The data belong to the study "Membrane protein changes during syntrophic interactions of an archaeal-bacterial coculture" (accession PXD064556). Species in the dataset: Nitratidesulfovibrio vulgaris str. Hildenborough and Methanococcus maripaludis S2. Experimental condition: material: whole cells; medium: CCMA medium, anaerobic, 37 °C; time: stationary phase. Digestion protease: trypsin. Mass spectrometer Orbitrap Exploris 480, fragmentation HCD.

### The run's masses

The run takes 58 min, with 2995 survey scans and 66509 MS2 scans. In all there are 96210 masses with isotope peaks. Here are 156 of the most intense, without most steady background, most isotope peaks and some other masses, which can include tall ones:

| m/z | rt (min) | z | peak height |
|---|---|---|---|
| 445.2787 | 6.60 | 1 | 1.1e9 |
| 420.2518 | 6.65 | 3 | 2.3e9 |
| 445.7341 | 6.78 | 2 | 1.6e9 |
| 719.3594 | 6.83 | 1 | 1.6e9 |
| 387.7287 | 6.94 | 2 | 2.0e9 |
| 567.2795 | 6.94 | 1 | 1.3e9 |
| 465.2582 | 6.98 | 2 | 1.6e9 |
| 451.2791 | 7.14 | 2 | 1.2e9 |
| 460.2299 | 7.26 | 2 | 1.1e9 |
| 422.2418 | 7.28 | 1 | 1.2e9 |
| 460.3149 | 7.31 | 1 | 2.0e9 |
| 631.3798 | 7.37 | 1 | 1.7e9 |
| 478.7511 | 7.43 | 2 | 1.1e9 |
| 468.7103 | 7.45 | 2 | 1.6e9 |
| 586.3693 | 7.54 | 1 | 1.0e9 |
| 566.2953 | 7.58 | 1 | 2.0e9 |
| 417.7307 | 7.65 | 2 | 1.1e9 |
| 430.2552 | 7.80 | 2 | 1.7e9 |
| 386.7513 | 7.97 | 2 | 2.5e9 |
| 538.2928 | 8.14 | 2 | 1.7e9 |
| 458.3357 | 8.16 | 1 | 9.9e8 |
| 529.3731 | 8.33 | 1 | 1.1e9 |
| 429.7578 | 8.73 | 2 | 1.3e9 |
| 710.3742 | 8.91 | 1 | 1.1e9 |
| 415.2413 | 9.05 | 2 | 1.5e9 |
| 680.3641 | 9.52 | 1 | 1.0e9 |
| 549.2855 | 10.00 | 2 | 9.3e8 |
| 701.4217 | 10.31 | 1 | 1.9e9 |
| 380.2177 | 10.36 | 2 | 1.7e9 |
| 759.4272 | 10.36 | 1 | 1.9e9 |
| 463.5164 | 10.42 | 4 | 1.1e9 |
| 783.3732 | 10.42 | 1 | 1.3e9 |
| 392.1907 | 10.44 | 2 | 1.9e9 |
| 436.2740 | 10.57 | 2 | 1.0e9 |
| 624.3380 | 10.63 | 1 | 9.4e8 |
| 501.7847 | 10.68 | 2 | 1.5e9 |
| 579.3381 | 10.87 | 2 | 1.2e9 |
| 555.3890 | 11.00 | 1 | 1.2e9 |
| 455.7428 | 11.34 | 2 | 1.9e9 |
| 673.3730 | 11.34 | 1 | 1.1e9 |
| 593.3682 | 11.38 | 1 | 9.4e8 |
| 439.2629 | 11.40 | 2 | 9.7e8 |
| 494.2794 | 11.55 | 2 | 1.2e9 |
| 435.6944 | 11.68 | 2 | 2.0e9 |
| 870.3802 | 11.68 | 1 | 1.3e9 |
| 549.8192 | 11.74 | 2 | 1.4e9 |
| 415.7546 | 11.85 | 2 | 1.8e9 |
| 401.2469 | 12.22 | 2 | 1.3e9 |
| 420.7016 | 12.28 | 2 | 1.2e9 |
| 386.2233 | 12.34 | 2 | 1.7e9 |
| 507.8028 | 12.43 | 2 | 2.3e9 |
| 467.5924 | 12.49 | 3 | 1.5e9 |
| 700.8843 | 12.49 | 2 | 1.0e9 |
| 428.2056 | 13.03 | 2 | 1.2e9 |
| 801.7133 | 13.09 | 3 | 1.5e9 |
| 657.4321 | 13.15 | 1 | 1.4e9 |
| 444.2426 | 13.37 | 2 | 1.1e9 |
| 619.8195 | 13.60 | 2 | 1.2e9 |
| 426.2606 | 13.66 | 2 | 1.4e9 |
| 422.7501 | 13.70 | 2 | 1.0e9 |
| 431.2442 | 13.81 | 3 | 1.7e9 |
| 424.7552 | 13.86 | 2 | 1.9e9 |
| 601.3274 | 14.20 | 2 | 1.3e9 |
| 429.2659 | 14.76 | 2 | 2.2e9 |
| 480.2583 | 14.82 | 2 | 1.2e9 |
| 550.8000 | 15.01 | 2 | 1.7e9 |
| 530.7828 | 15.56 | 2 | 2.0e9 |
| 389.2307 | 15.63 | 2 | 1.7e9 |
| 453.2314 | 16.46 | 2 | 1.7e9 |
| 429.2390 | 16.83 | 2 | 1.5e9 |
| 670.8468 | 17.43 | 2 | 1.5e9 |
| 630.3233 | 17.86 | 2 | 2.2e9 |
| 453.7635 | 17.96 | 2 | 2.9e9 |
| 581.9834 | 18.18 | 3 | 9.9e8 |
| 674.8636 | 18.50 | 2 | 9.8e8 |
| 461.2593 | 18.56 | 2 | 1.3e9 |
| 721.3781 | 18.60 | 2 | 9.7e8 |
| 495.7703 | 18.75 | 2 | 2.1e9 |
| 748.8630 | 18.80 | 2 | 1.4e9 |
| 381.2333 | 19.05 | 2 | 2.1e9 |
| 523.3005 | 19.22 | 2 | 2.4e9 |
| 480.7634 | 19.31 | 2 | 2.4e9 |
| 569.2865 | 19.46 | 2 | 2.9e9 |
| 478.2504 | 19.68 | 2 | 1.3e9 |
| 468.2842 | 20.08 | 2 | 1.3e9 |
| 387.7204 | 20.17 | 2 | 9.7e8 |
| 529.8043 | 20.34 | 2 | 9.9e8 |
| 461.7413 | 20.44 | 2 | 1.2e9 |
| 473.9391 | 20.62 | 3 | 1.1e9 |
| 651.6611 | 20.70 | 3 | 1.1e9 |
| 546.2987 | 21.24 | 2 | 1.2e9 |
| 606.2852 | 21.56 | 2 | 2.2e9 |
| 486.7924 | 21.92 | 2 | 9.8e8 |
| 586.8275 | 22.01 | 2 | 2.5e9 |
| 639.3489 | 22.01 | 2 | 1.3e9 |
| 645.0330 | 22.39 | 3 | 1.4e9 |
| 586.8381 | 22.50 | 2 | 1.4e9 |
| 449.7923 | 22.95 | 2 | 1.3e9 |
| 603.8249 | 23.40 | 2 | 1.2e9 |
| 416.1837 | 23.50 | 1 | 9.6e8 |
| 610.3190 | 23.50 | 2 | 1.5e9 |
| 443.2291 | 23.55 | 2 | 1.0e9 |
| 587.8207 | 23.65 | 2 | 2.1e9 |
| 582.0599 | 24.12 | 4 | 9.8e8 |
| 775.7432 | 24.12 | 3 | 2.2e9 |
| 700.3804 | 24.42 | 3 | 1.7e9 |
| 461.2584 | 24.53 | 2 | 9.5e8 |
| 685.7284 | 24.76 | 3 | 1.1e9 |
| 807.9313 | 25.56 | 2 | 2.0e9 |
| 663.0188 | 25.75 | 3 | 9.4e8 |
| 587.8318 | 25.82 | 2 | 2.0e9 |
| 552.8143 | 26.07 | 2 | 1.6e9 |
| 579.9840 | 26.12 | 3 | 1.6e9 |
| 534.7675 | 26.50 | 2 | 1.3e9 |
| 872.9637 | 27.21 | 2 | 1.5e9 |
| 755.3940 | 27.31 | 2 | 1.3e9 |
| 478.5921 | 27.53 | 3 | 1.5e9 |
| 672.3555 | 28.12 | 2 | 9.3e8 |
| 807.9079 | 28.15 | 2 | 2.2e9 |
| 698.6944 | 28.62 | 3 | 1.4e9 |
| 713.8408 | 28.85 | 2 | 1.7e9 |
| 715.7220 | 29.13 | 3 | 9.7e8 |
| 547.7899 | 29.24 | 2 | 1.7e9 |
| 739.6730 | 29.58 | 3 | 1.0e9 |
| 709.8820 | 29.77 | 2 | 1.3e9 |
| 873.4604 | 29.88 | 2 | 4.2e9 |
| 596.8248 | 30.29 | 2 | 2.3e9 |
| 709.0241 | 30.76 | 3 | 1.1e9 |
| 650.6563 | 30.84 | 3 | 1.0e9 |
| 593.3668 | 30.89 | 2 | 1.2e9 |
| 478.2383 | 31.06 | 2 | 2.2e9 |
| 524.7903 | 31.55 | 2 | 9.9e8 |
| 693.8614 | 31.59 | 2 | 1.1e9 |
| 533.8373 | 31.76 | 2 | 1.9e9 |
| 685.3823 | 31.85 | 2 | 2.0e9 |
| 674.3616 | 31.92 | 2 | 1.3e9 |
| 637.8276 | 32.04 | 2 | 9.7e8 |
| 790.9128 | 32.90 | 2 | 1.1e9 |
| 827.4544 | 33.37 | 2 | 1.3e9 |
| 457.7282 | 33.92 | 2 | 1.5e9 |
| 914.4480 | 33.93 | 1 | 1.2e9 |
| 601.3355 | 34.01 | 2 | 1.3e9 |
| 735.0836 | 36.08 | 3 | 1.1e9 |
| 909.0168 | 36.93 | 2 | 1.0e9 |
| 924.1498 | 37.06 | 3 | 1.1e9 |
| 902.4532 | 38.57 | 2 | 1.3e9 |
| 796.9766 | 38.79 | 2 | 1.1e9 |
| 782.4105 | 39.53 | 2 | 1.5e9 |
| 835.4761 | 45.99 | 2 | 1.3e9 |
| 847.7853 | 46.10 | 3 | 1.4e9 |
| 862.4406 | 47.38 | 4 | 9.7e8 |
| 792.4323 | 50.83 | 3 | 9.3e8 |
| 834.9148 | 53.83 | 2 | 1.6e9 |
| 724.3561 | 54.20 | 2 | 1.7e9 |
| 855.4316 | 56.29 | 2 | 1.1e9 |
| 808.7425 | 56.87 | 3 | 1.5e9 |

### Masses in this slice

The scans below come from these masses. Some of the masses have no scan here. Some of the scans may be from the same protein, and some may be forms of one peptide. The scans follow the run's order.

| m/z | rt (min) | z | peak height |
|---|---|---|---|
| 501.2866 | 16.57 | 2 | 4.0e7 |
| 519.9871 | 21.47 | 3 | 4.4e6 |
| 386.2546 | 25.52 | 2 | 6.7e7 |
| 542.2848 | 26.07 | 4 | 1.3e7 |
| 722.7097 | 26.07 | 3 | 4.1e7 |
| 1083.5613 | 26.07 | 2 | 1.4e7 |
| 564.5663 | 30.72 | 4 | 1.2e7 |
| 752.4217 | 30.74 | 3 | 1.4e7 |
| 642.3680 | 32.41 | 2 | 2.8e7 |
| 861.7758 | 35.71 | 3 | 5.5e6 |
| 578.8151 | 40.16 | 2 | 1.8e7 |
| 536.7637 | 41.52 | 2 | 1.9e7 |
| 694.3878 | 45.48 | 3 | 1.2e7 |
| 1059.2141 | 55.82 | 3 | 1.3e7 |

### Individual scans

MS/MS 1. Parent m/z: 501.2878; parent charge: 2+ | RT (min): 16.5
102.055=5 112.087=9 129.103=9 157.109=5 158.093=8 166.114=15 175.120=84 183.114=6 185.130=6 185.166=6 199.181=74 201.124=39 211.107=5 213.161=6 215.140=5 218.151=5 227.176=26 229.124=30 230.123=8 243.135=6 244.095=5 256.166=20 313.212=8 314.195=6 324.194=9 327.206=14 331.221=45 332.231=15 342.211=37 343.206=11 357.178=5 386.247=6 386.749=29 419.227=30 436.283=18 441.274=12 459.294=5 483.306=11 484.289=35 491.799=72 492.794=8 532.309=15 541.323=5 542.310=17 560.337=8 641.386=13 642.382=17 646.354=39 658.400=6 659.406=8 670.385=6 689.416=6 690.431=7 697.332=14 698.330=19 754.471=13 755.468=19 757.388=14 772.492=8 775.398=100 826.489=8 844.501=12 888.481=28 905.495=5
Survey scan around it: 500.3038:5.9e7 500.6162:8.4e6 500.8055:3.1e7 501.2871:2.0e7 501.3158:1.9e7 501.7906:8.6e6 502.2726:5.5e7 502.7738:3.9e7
What it could be:
- LLENISNAK	0.99
Source protein: Transcriptional regulator, LysR Family Member (MMP1712, Q6LWJ7, Methanococcus maripaludis)
Ion assignments: 102.055 immonium E; 129.103 y1-18; 199.181 a2; 201.124 y2-17; 218.151 y2; 227.176 b2; 357.178 int LEN; 419.227 y4; 532.309 y5; 642.382 a6; 646.354 y6; 670.385 b6; 757.388 y7-18; 775.398 y7; 888.481 y8

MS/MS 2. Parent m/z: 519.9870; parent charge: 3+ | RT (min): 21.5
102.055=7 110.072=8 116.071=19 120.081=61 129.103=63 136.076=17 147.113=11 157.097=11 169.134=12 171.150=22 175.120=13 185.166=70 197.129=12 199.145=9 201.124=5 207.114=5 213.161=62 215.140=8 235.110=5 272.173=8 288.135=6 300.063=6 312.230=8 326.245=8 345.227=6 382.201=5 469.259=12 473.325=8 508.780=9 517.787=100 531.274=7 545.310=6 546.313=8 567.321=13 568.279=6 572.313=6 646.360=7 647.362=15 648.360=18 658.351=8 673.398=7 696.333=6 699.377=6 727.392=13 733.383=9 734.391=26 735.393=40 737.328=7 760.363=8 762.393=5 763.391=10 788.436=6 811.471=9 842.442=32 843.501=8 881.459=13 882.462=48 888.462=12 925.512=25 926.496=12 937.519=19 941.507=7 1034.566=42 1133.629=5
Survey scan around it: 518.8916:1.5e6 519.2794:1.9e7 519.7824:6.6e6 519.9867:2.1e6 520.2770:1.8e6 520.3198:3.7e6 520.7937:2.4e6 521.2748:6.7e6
What it could be:
- LVLVVPPDHELAKK	0.90
Source protein: Transcriptional regulator, LysR Family Member (MMP1712, Q6LWJ7, Methanococcus maripaludis)
Ion assignments: 102.055 immonium E; 110.072 immonium H; 129.103 y1-18; 147.113 y1; 185.166 a2; 213.161 b2; 312.230 int VLV; 326.245 b3; 469.259 y8^2; 508.780 y9-18^2; 517.787 y9^2; 567.321 y10^2; 673.398 y12^2; 937.519 y8; 1034.566 y9; 1133.629 y10
Probably co-isolated: VVDLREVNP/2 at m/z 520.79, with 116.071 y1; 199.145 b2; 811.471 b7; 842.442 y7; 925.512 b8; 941.507 y8

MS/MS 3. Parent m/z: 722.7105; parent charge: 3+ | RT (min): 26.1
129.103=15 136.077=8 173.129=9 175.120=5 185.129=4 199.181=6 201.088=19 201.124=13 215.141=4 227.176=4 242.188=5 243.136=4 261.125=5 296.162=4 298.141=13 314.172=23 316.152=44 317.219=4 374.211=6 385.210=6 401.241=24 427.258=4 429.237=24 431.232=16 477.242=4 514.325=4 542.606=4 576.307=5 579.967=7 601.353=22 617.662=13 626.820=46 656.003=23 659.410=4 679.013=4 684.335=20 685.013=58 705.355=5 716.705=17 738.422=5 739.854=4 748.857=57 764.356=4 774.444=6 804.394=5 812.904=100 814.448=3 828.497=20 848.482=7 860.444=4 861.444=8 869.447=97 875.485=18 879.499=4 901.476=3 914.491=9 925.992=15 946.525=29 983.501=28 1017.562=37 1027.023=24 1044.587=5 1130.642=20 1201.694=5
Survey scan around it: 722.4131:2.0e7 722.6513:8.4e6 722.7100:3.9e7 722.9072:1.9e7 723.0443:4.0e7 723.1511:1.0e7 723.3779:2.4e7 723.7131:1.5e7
What it could be:
- LSDILKEDYIDREVGSGTR	0.50
- LSDLLKEDYIDREVGSGTR	0.50
Leucine and isoleucine cannot be told apart here.
Source protein: Transcriptional regulator, LysR Family Member (MMP1712, Q6LWJ7, Methanococcus maripaludis)
Ion assignments, taking the likeliest candidate: 136.077 immonium Y; 173.129 a2; 175.120 y1; 199.181 int IL-28; 201.124 b2; 227.176 int IL; 242.188 int LK; 298.141 b3-18; 316.152 b3; 401.241 a4; 429.237 b4; 431.232 y8^2; 477.242 y5; 576.307 y6; 617.662 y16^3; 626.820 y11^2; 656.003 y17^3; 684.335 y12^2; 685.013 y18^3; 705.355 y7; 716.705 precursor-18^3; 739.854 y13-18^2; 748.857 y13^2; 804.394 y14-17^2; 812.904 y14^2; 860.444 y15-18^2; 869.447 y15^2; 914.491 b8; 925.992 y16^2; 983.501 y17^2; 1027.023 y18^2
Probably co-isolated: EAIIAATDTAGIVAK/2 at m/z 722.41, with 201.088 b2; 314.172 b3; 317.219 y3; 427.258 b4; 659.410 y7; 774.444 y8; 875.485 y9; 946.525 y10; 1017.562 y11; 1130.642 y12

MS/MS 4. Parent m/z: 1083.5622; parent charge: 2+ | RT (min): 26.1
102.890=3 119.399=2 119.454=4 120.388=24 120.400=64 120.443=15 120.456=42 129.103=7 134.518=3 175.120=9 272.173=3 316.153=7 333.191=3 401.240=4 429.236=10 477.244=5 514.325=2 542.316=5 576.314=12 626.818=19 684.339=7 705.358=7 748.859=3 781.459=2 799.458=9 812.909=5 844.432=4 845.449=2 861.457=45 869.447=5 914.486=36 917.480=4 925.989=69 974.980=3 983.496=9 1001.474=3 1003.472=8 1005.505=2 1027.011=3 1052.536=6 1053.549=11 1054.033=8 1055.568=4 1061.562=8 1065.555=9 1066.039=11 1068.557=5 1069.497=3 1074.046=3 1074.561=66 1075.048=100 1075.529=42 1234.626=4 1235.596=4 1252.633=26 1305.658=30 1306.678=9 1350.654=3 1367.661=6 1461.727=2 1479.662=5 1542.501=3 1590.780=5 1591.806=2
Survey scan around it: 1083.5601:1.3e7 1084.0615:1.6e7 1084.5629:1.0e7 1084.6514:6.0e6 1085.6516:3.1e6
What it could be:
- LSDILKEDYIDREVGSGTR	0.50
- LSDLLKEDYIDREVGSGTR	0.50
Leucine and isoleucine cannot be told apart here.
Source protein: Transcriptional regulator, LysR Family Member (MMP1712, Q6LWJ7, Methanococcus maripaludis)
Ion assignments, taking the likeliest candidate: 175.120 y1; 316.153 b3; 333.191 y3; 401.240 a4; 429.236 b4; 477.244 y5; 514.325 a5; 542.316 b5; 576.314 y6; 626.818 y11^2; 684.339 y12^2; 705.358 y7; 748.859 y13^2; 781.459 b7-18; 799.458 b7; 812.909 y14^2; 844.432 y8-17; 845.449 b14^2; 861.457 y8; 869.447 y15^2; 914.486 b8; 917.480 b16^2; 925.989 y16^2; 974.980 y17-17^2; 983.496 y17^2; 1027.011 y18^2; 1074.561 precursor-18^2; 1075.048 precursor-17^2; 1234.626 y11-18; 1235.596 y11-17; 1252.633 y11; 1305.658 b11; 1350.654 y12-17; 1367.661 y12; 1479.662 y13-17; 1590.780 b13

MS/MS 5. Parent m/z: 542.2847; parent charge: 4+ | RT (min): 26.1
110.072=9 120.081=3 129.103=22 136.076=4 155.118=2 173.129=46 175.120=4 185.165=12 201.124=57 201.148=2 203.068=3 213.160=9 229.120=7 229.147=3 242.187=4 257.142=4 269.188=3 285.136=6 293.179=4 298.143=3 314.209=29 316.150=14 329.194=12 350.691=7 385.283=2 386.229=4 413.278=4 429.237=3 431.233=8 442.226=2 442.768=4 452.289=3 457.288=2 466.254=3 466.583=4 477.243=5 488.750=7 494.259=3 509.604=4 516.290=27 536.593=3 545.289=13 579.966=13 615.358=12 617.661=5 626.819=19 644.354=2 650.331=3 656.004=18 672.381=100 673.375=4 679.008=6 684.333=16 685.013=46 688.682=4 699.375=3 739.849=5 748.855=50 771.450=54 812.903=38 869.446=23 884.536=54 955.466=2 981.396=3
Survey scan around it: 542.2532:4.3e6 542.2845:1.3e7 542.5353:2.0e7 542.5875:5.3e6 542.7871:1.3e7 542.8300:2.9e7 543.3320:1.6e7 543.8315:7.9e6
What it could be:
- LSDILKEDYIDREVGSGTR	0.50
- LSDLLKEDYIDREVGSGTR	0.50
Leucine and isoleucine cannot be told apart here.
Source protein: Transcriptional regulator, LysR Family Member (MMP1712, Q6LWJ7, Methanococcus maripaludis)
Ion assignments, taking the likeliest candidate: 136.076 immonium Y; 173.129 a2; 175.120 y1; 201.124 b2; 203.068 int SD; 229.120 int DI; 242.187 int LK; 298.143 b3-18; 316.150 b3; 429.237 b4; 431.233 y8^2; 477.243 y5; 488.750 y9^2; 545.289 y10^2; 579.966 y15^3; 617.661 y16^3; 626.819 y11^2; 656.004 y17^3; 684.333 y12^2; 685.013 y18^3; 739.849 y13-18^2; 748.855 y13^2; 812.903 y14^2; 869.446 y15^2
Probably co-isolated: TVLVGVGNLGR/2 at m/z 542.83, with 314.209 b3; 413.278 b4; 516.290 y5; 615.358 y6; 672.381 y7; 771.450 y8; 884.536 y9

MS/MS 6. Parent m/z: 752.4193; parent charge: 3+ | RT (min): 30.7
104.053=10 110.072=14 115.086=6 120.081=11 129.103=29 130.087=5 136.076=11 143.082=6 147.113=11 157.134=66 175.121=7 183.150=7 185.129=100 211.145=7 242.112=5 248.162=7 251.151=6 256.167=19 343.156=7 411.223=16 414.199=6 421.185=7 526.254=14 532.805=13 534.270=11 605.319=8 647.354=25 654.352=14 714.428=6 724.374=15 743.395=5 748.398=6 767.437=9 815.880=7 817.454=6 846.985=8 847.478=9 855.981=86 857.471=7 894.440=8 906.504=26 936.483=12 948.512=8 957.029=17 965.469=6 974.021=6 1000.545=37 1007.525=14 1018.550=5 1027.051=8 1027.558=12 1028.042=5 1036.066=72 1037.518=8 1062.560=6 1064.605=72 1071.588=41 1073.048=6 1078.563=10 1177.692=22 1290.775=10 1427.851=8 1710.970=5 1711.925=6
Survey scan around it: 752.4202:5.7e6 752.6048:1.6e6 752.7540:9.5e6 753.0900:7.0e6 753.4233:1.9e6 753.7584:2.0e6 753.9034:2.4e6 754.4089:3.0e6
What it could be:
- IAASTTPGEHLLPSIIKDYTK	0.99
Source protein: Transcriptional regulator, LysR Family Member (MMP1712, Q6LWJ7, Methanococcus maripaludis)
Ion assignments: 110.072 immonium H; 115.086 int AA-28; 129.103 y1-18; 130.087 y1-17; 136.076 immonium Y; 143.082 int AA; 147.113 y1; 157.134 a2; 183.150 int LP-28; 185.129 b2; 211.145 int LP; 248.162 y2; 251.151 int HL; 256.167 b3; 411.223 y3; 421.185 int PGEH; 526.254 y4; 532.805 y9^2; 534.270 int PGEHL; 647.354 int PGEHLL; 654.352 y5; 714.428 y12^2; 767.437 y6; 846.985 y15-18^2; 847.478 y15-17^2; 855.981 y15^2; 906.504 y16^2; 948.512 y17-17^2; 957.029 y17^2; 965.469 b10; 1000.545 y18^2; 1027.051 y19-18^2; 1027.558 y19-17^2; 1036.066 y19^2; 1064.605 y9; 1071.588 y20^2; 1078.563 b11; 1177.692 y10; 1290.775 y11; 1427.851 y12; 1710.970 y15

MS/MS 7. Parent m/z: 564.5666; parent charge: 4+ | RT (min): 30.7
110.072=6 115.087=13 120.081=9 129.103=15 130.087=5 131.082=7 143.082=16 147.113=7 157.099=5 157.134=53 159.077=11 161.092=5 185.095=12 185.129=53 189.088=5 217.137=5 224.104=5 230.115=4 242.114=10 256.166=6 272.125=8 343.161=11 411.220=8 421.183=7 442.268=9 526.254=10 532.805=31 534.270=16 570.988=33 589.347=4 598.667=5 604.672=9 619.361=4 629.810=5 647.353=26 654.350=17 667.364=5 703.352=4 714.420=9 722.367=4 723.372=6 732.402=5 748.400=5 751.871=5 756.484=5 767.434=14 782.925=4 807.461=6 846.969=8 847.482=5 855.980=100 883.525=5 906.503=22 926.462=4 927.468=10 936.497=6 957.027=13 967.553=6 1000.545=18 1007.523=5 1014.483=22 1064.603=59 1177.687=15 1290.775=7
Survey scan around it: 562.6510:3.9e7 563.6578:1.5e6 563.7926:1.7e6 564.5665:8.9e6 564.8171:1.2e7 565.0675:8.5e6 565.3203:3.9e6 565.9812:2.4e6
The same neutral mass as scan 6, at another charge and at about the same time. Recurring here: scan 6's y9^2, y10, y11, y12^2, y15^2, y16^2, y17^2 and y18^2.
What it could be:
- IAASTTPGEHLLPSIIKDYTK	0.99
Source protein: Transcriptional regulator, LysR Family Member (MMP1712, Q6LWJ7, Methanococcus maripaludis)
Ion assignments: 110.072 immonium H; 115.087 int AA-28; 129.103 y1-18; 130.087 y1-17; 131.082 int AS-28; 143.082 int AA; 147.113 y1; 157.134 a2; 159.077 int AS; 161.092 int ST-28; 185.129 b2; 189.088 int ST; 230.115 int AAS; 256.166 b3; 421.183 int PGEH; 526.254 y4; 532.805 y9^2; 534.270 int PGEHL; 570.988 y15^3; 589.347 y10^2; 604.672 y16^3; 647.353 int PGEHLL; 654.350 y5; 667.364 y18^3; 714.420 y12^2; 767.434 y6; 846.969 y15-18^2; 855.980 y15^2; 906.503 y16^2; 957.027 y17^2; 967.553 y8; 1000.545 y18^2; 1064.603 y9; 1177.687 y10; 1290.775 y11

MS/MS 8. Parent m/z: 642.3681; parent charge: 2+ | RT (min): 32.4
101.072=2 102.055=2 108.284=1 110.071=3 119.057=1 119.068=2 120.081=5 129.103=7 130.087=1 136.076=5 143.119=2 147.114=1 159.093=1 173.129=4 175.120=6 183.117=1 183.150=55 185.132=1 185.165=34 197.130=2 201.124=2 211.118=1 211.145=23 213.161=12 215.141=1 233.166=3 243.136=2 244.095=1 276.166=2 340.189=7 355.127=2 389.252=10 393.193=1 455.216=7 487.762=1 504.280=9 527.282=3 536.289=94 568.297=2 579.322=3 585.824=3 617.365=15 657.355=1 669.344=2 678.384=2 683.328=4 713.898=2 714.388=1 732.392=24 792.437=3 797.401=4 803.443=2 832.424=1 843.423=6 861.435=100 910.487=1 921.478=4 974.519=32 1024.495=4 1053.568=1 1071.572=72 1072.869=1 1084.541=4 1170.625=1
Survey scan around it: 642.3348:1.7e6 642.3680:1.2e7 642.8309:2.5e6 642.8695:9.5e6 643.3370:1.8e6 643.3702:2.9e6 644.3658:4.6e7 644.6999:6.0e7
What it could be:
- IVPIEDLDLTR	0.99
Source protein: Transcriptional regulator, LysR Family Member (MMP1712, Q6LWJ7, Methanococcus maripaludis)
Ion assignments: 102.055 immonium E; 175.120 y1; 183.150 int PI-28; 185.165 a2; 197.130 int VP; 211.145 int PI; 213.161 b2; 215.141 int LT; 243.136 int IE; 276.166 y2; 340.189 int PIE; 389.252 y3; 455.216 int PIED; 487.762 y8^2; 504.280 y4; 527.282 y9-18^2; 536.289 y9^2; 568.297 int PIEDL; 585.824 y10^2; 617.365 y5; 683.328 int PIEDLD; 732.392 y6; 843.423 y7-18; 861.435 y7; 974.519 y8; 1053.568 y9-18; 1071.572 y9

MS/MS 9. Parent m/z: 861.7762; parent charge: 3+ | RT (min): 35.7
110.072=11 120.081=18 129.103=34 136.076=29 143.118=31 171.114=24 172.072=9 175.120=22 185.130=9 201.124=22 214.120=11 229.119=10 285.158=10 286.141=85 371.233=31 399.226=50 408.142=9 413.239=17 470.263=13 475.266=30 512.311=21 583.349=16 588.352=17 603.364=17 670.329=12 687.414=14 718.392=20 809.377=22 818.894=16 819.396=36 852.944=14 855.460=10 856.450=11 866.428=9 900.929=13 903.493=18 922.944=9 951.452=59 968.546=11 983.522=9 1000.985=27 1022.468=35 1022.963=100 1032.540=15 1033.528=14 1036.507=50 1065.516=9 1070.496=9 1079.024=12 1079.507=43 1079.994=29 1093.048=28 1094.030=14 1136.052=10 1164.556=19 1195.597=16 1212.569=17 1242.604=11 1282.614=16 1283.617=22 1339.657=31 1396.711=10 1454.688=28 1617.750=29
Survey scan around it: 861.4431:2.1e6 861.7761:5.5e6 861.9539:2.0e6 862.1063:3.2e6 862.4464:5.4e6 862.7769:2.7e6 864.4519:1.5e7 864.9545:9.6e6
What it could be:
- AVDIIAVGNIYDGSYESEVIGKDR	0.99
Source protein: Transcriptional regulator, LysR Family Member (MMP1712, Q6LWJ7, Methanococcus maripaludis)
Ion assignments: 136.076 immonium Y; 143.118 a2; 171.114 b2; 172.072 int GN; 175.120 y1; 185.130 int IA; 201.124 int DI-28; 229.119 int DI; 285.158 int GNI; 286.141 b3; 371.233 a4; 399.226 b4; 413.239 int DIIA; 475.266 y4; 512.311 b5; 583.349 b6; 588.352 y5; 670.329 y12^2; 687.414 y6; 809.377 y14^2; 903.493 y8; 922.944 y16^2; 951.452 y17^2; 1000.985 y18^2; 1032.540 y9; 1036.507 y19^2; 1093.048 y20^2; 1195.597 y10; 1339.657 y12; 1454.688 y13; 1617.750 y14

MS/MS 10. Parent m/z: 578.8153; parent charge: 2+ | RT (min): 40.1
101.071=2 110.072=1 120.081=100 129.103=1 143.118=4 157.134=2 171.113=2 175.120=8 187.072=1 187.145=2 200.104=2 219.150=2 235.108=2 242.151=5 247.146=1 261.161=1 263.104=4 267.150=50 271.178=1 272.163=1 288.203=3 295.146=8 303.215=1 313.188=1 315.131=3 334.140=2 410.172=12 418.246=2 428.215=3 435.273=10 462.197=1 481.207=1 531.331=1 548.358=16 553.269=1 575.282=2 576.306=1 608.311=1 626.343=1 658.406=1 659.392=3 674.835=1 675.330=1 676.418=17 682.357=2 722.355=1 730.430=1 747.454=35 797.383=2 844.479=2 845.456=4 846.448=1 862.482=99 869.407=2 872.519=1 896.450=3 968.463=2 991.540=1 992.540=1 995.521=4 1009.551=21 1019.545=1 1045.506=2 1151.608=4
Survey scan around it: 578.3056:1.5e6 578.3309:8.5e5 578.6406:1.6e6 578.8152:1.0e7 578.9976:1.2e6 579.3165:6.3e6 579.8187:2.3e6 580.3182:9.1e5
What it could be:
- FFDAQLFLR	0.99
Source protein: Transcriptional regulator, LysR Family Member (MMP1712, Q6LWJ7, Methanococcus maripaludis)
Ion assignments: 101.071 immonium Q; 120.081 immonium F; 175.120 y1; 187.072 int DA; 200.104 int AQ; 235.108 int FD-28; 242.151 int QL; 261.161 int LF; 263.104 int FD; 267.150 a2; 271.178 y2-17; 288.203 y2; 295.146 b2; 313.188 int AQL; 315.131 int DAQ; 334.140 int FDA; 410.172 b3; 418.246 y3-17; 428.215 int DAQL; 435.273 y3; 481.207 b4; 531.331 y4-17; 548.358 y4; 659.392 y5-17; 676.418 y5; 722.355 b6; 730.430 y6-17; 747.454 y6; 844.479 y7-18; 845.456 y7-17; 862.482 y7; 991.540 y8-18; 992.540 y8-18 isotope; 1009.551 y8

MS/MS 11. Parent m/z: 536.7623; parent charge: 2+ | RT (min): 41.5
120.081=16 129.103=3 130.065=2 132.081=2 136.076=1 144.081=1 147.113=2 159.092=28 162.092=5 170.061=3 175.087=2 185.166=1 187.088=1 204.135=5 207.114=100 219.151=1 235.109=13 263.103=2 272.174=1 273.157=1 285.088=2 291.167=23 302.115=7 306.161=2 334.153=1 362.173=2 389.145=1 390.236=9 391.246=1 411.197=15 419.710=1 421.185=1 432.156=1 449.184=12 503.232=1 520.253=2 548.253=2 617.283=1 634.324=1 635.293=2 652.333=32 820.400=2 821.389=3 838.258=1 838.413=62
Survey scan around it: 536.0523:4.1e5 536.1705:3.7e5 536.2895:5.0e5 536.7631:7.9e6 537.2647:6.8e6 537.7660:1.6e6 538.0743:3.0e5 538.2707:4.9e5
What it could be:
- SFWDFVSGK	0.99
Source protein: Transcriptional regulator, LysR Family Member (MMP1712, Q6LWJ7, Methanococcus maripaludis)
Ion assignments: 120.081 immonium F; 129.103 y1-18; 147.113 y1; 159.092 immonium W; 204.135 y2; 207.114 a2; 235.109 b2; 263.103 int DF; 273.157 y3-18; 291.167 y3; 302.115 int WD; 362.173 int DFV; 390.236 y4; 411.197 y7-17^2; 419.710 y7^2; 421.185 b3; 449.184 int FWD; 548.253 int WDFV; 634.324 y6-18; 652.333 y6; 820.400 y7-18; 821.389 y7-17; 838.413 y7

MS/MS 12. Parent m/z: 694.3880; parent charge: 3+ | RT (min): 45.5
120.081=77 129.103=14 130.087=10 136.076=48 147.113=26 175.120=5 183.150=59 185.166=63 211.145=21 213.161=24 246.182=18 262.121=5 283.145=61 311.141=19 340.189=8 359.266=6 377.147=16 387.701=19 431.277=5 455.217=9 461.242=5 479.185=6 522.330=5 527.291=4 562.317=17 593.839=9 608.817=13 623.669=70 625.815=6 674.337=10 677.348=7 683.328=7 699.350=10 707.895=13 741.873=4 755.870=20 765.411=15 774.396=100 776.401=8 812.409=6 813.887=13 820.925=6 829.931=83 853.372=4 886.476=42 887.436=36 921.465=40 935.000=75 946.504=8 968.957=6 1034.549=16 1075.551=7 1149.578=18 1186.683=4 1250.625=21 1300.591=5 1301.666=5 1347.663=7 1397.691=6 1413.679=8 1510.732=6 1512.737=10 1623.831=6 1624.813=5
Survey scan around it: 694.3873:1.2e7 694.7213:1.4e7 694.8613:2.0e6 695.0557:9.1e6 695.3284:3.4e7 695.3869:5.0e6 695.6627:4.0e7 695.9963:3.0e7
Compared with scan 8, this peptide measures about 797.42 Da heavier. Shared peaks include scan 8's b2. Shifted by that mass, divided by the ion's charge: scan 8's y8^2 to 886.476 (y14^2 here), y9^2 to 935.000 (y15^2 here).
What it could be:
- IVPIEDLDLTRYMYLVK	0.99
Source protein: Transcriptional regulator, LysR Family Member (MMP1712, Q6LWJ7, Methanococcus maripaludis)
Ion assignments: 129.103 y1-18; 130.087 y1-17; 136.076 immonium Y; 147.113 y1; 185.166 a2; 213.161 b2; 246.182 y2; 340.189 int PIE; 359.266 y3; 455.217 int PIED; 522.330 y4; 593.839 y9^2; 623.669 y15^3; 683.328 int PIEDLD; 707.895 y11^2; 765.411 y12^2; 820.925 y13-18^2; 829.931 y13^2; 886.476 y14^2; 935.000 y15^2
Probably co-isolated: FYFNDFTDLFPDMKQR/3 at m/z 695.33, with 175.120 y1; 311.141 b2; 431.277 y3; 562.317 y4; 677.348 y5; 774.396 y6; 921.465 y7; 1034.549 y8; 1149.578 y9; 1250.625 y10; 1397.691 y11

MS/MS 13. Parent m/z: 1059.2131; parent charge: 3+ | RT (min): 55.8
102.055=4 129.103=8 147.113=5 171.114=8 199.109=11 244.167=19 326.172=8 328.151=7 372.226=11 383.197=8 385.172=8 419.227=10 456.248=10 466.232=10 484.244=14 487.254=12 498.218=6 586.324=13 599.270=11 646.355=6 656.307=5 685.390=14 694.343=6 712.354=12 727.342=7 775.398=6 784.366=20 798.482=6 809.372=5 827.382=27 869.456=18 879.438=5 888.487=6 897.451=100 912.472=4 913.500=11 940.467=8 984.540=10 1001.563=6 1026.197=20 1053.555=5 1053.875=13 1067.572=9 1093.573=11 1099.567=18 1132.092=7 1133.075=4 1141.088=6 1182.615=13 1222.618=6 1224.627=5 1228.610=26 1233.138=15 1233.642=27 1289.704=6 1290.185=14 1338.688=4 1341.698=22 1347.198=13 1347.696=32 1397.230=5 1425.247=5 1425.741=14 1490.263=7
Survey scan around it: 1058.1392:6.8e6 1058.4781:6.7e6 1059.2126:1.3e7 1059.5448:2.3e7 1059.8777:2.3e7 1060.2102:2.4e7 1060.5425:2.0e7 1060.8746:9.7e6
Against scan 1, this peptide measures about 2174.06 Da heavier. Shared peaks include scan 1's y4, y6, y7 and y8.
What it could be:
- TPEGVDLTTEGNILYENAEKLLENISNAK	0.90
Source protein: Transcriptional regulator, LysR Family Member (MMP1712, Q6LWJ7, Methanococcus maripaludis)
Ion assignments: 102.055 immonium E; 129.103 y1-18; 147.113 y1; 171.114 a2; 199.109 b2; 328.151 b3; 385.172 b4; 419.227 y4; 456.248 a5; 466.232 b5-18; 484.244 b5; 599.270 b6; 646.355 y6; 694.343 b7-18; 712.354 b7; 775.398 y7; 888.487 y8; 984.540 y9-17; 1001.563 y9

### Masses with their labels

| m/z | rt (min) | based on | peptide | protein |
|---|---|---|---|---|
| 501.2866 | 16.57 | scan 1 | LLENISNAK | Transcriptional regulator, LysR Family Member (Q6LWJ7) |
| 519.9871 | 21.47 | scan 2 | LVLVVPPDHELAKK | Transcriptional regulator, LysR Family Member (Q6LWJ7) |
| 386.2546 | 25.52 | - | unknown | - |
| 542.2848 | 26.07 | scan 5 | LSDILKEDYIDREVGSGTR (I or L uncertain) | Transcriptional regulator, LysR Family Member (Q6LWJ7) |
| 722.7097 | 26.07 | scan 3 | LSDILKEDYIDREVGSGTR (I or L uncertain) | Transcriptional regulator, LysR Family Member (Q6LWJ7) |
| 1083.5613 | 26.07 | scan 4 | LSDILKEDYIDREVGSGTR (I or L uncertain) | Transcriptional regulator, LysR Family Member (Q6LWJ7) |
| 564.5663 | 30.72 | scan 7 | IAASTTPGEHLLPSIIKDYTK | Transcriptional regulator, LysR Family Member (Q6LWJ7) |
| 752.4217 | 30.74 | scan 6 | IAASTTPGEHLLPSIIKDYTK | Transcriptional regulator, LysR Family Member (Q6LWJ7) |
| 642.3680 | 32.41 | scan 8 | IVPIEDLDLTR | Transcriptional regulator, LysR Family Member (Q6LWJ7) |
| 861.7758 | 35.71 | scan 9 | AVDIIAVGNIYDGSYESEVIGKDR | Transcriptional regulator, LysR Family Member (Q6LWJ7) |
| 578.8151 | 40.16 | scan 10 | FFDAQLFLR | Transcriptional regulator, LysR Family Member (Q6LWJ7) |
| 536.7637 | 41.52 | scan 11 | SFWDFVSGK | Transcriptional regulator, LysR Family Member (Q6LWJ7) |
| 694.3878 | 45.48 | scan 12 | IVPIEDLDLTRYMYLVK | Transcriptional regulator, LysR Family Member (Q6LWJ7) |
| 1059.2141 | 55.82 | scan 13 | TPEGVDLTTEGNILYENAEKLLENISNAK | Transcriptional regulator, LysR Family Member (Q6LWJ7) |

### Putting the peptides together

- Scans 1, 2, 3, 4, 5, 6, 7, 8, 9, 10, 11, 12 and 13: 10 peptides of Transcriptional regulator, LysR Family Member (MMP1712, Q6LWJ7, Methanococcus maripaludis). These scans cover residues 44-81, 97-117, 142-179, 184-202, 260-276 and 288-296 of its 296 residues.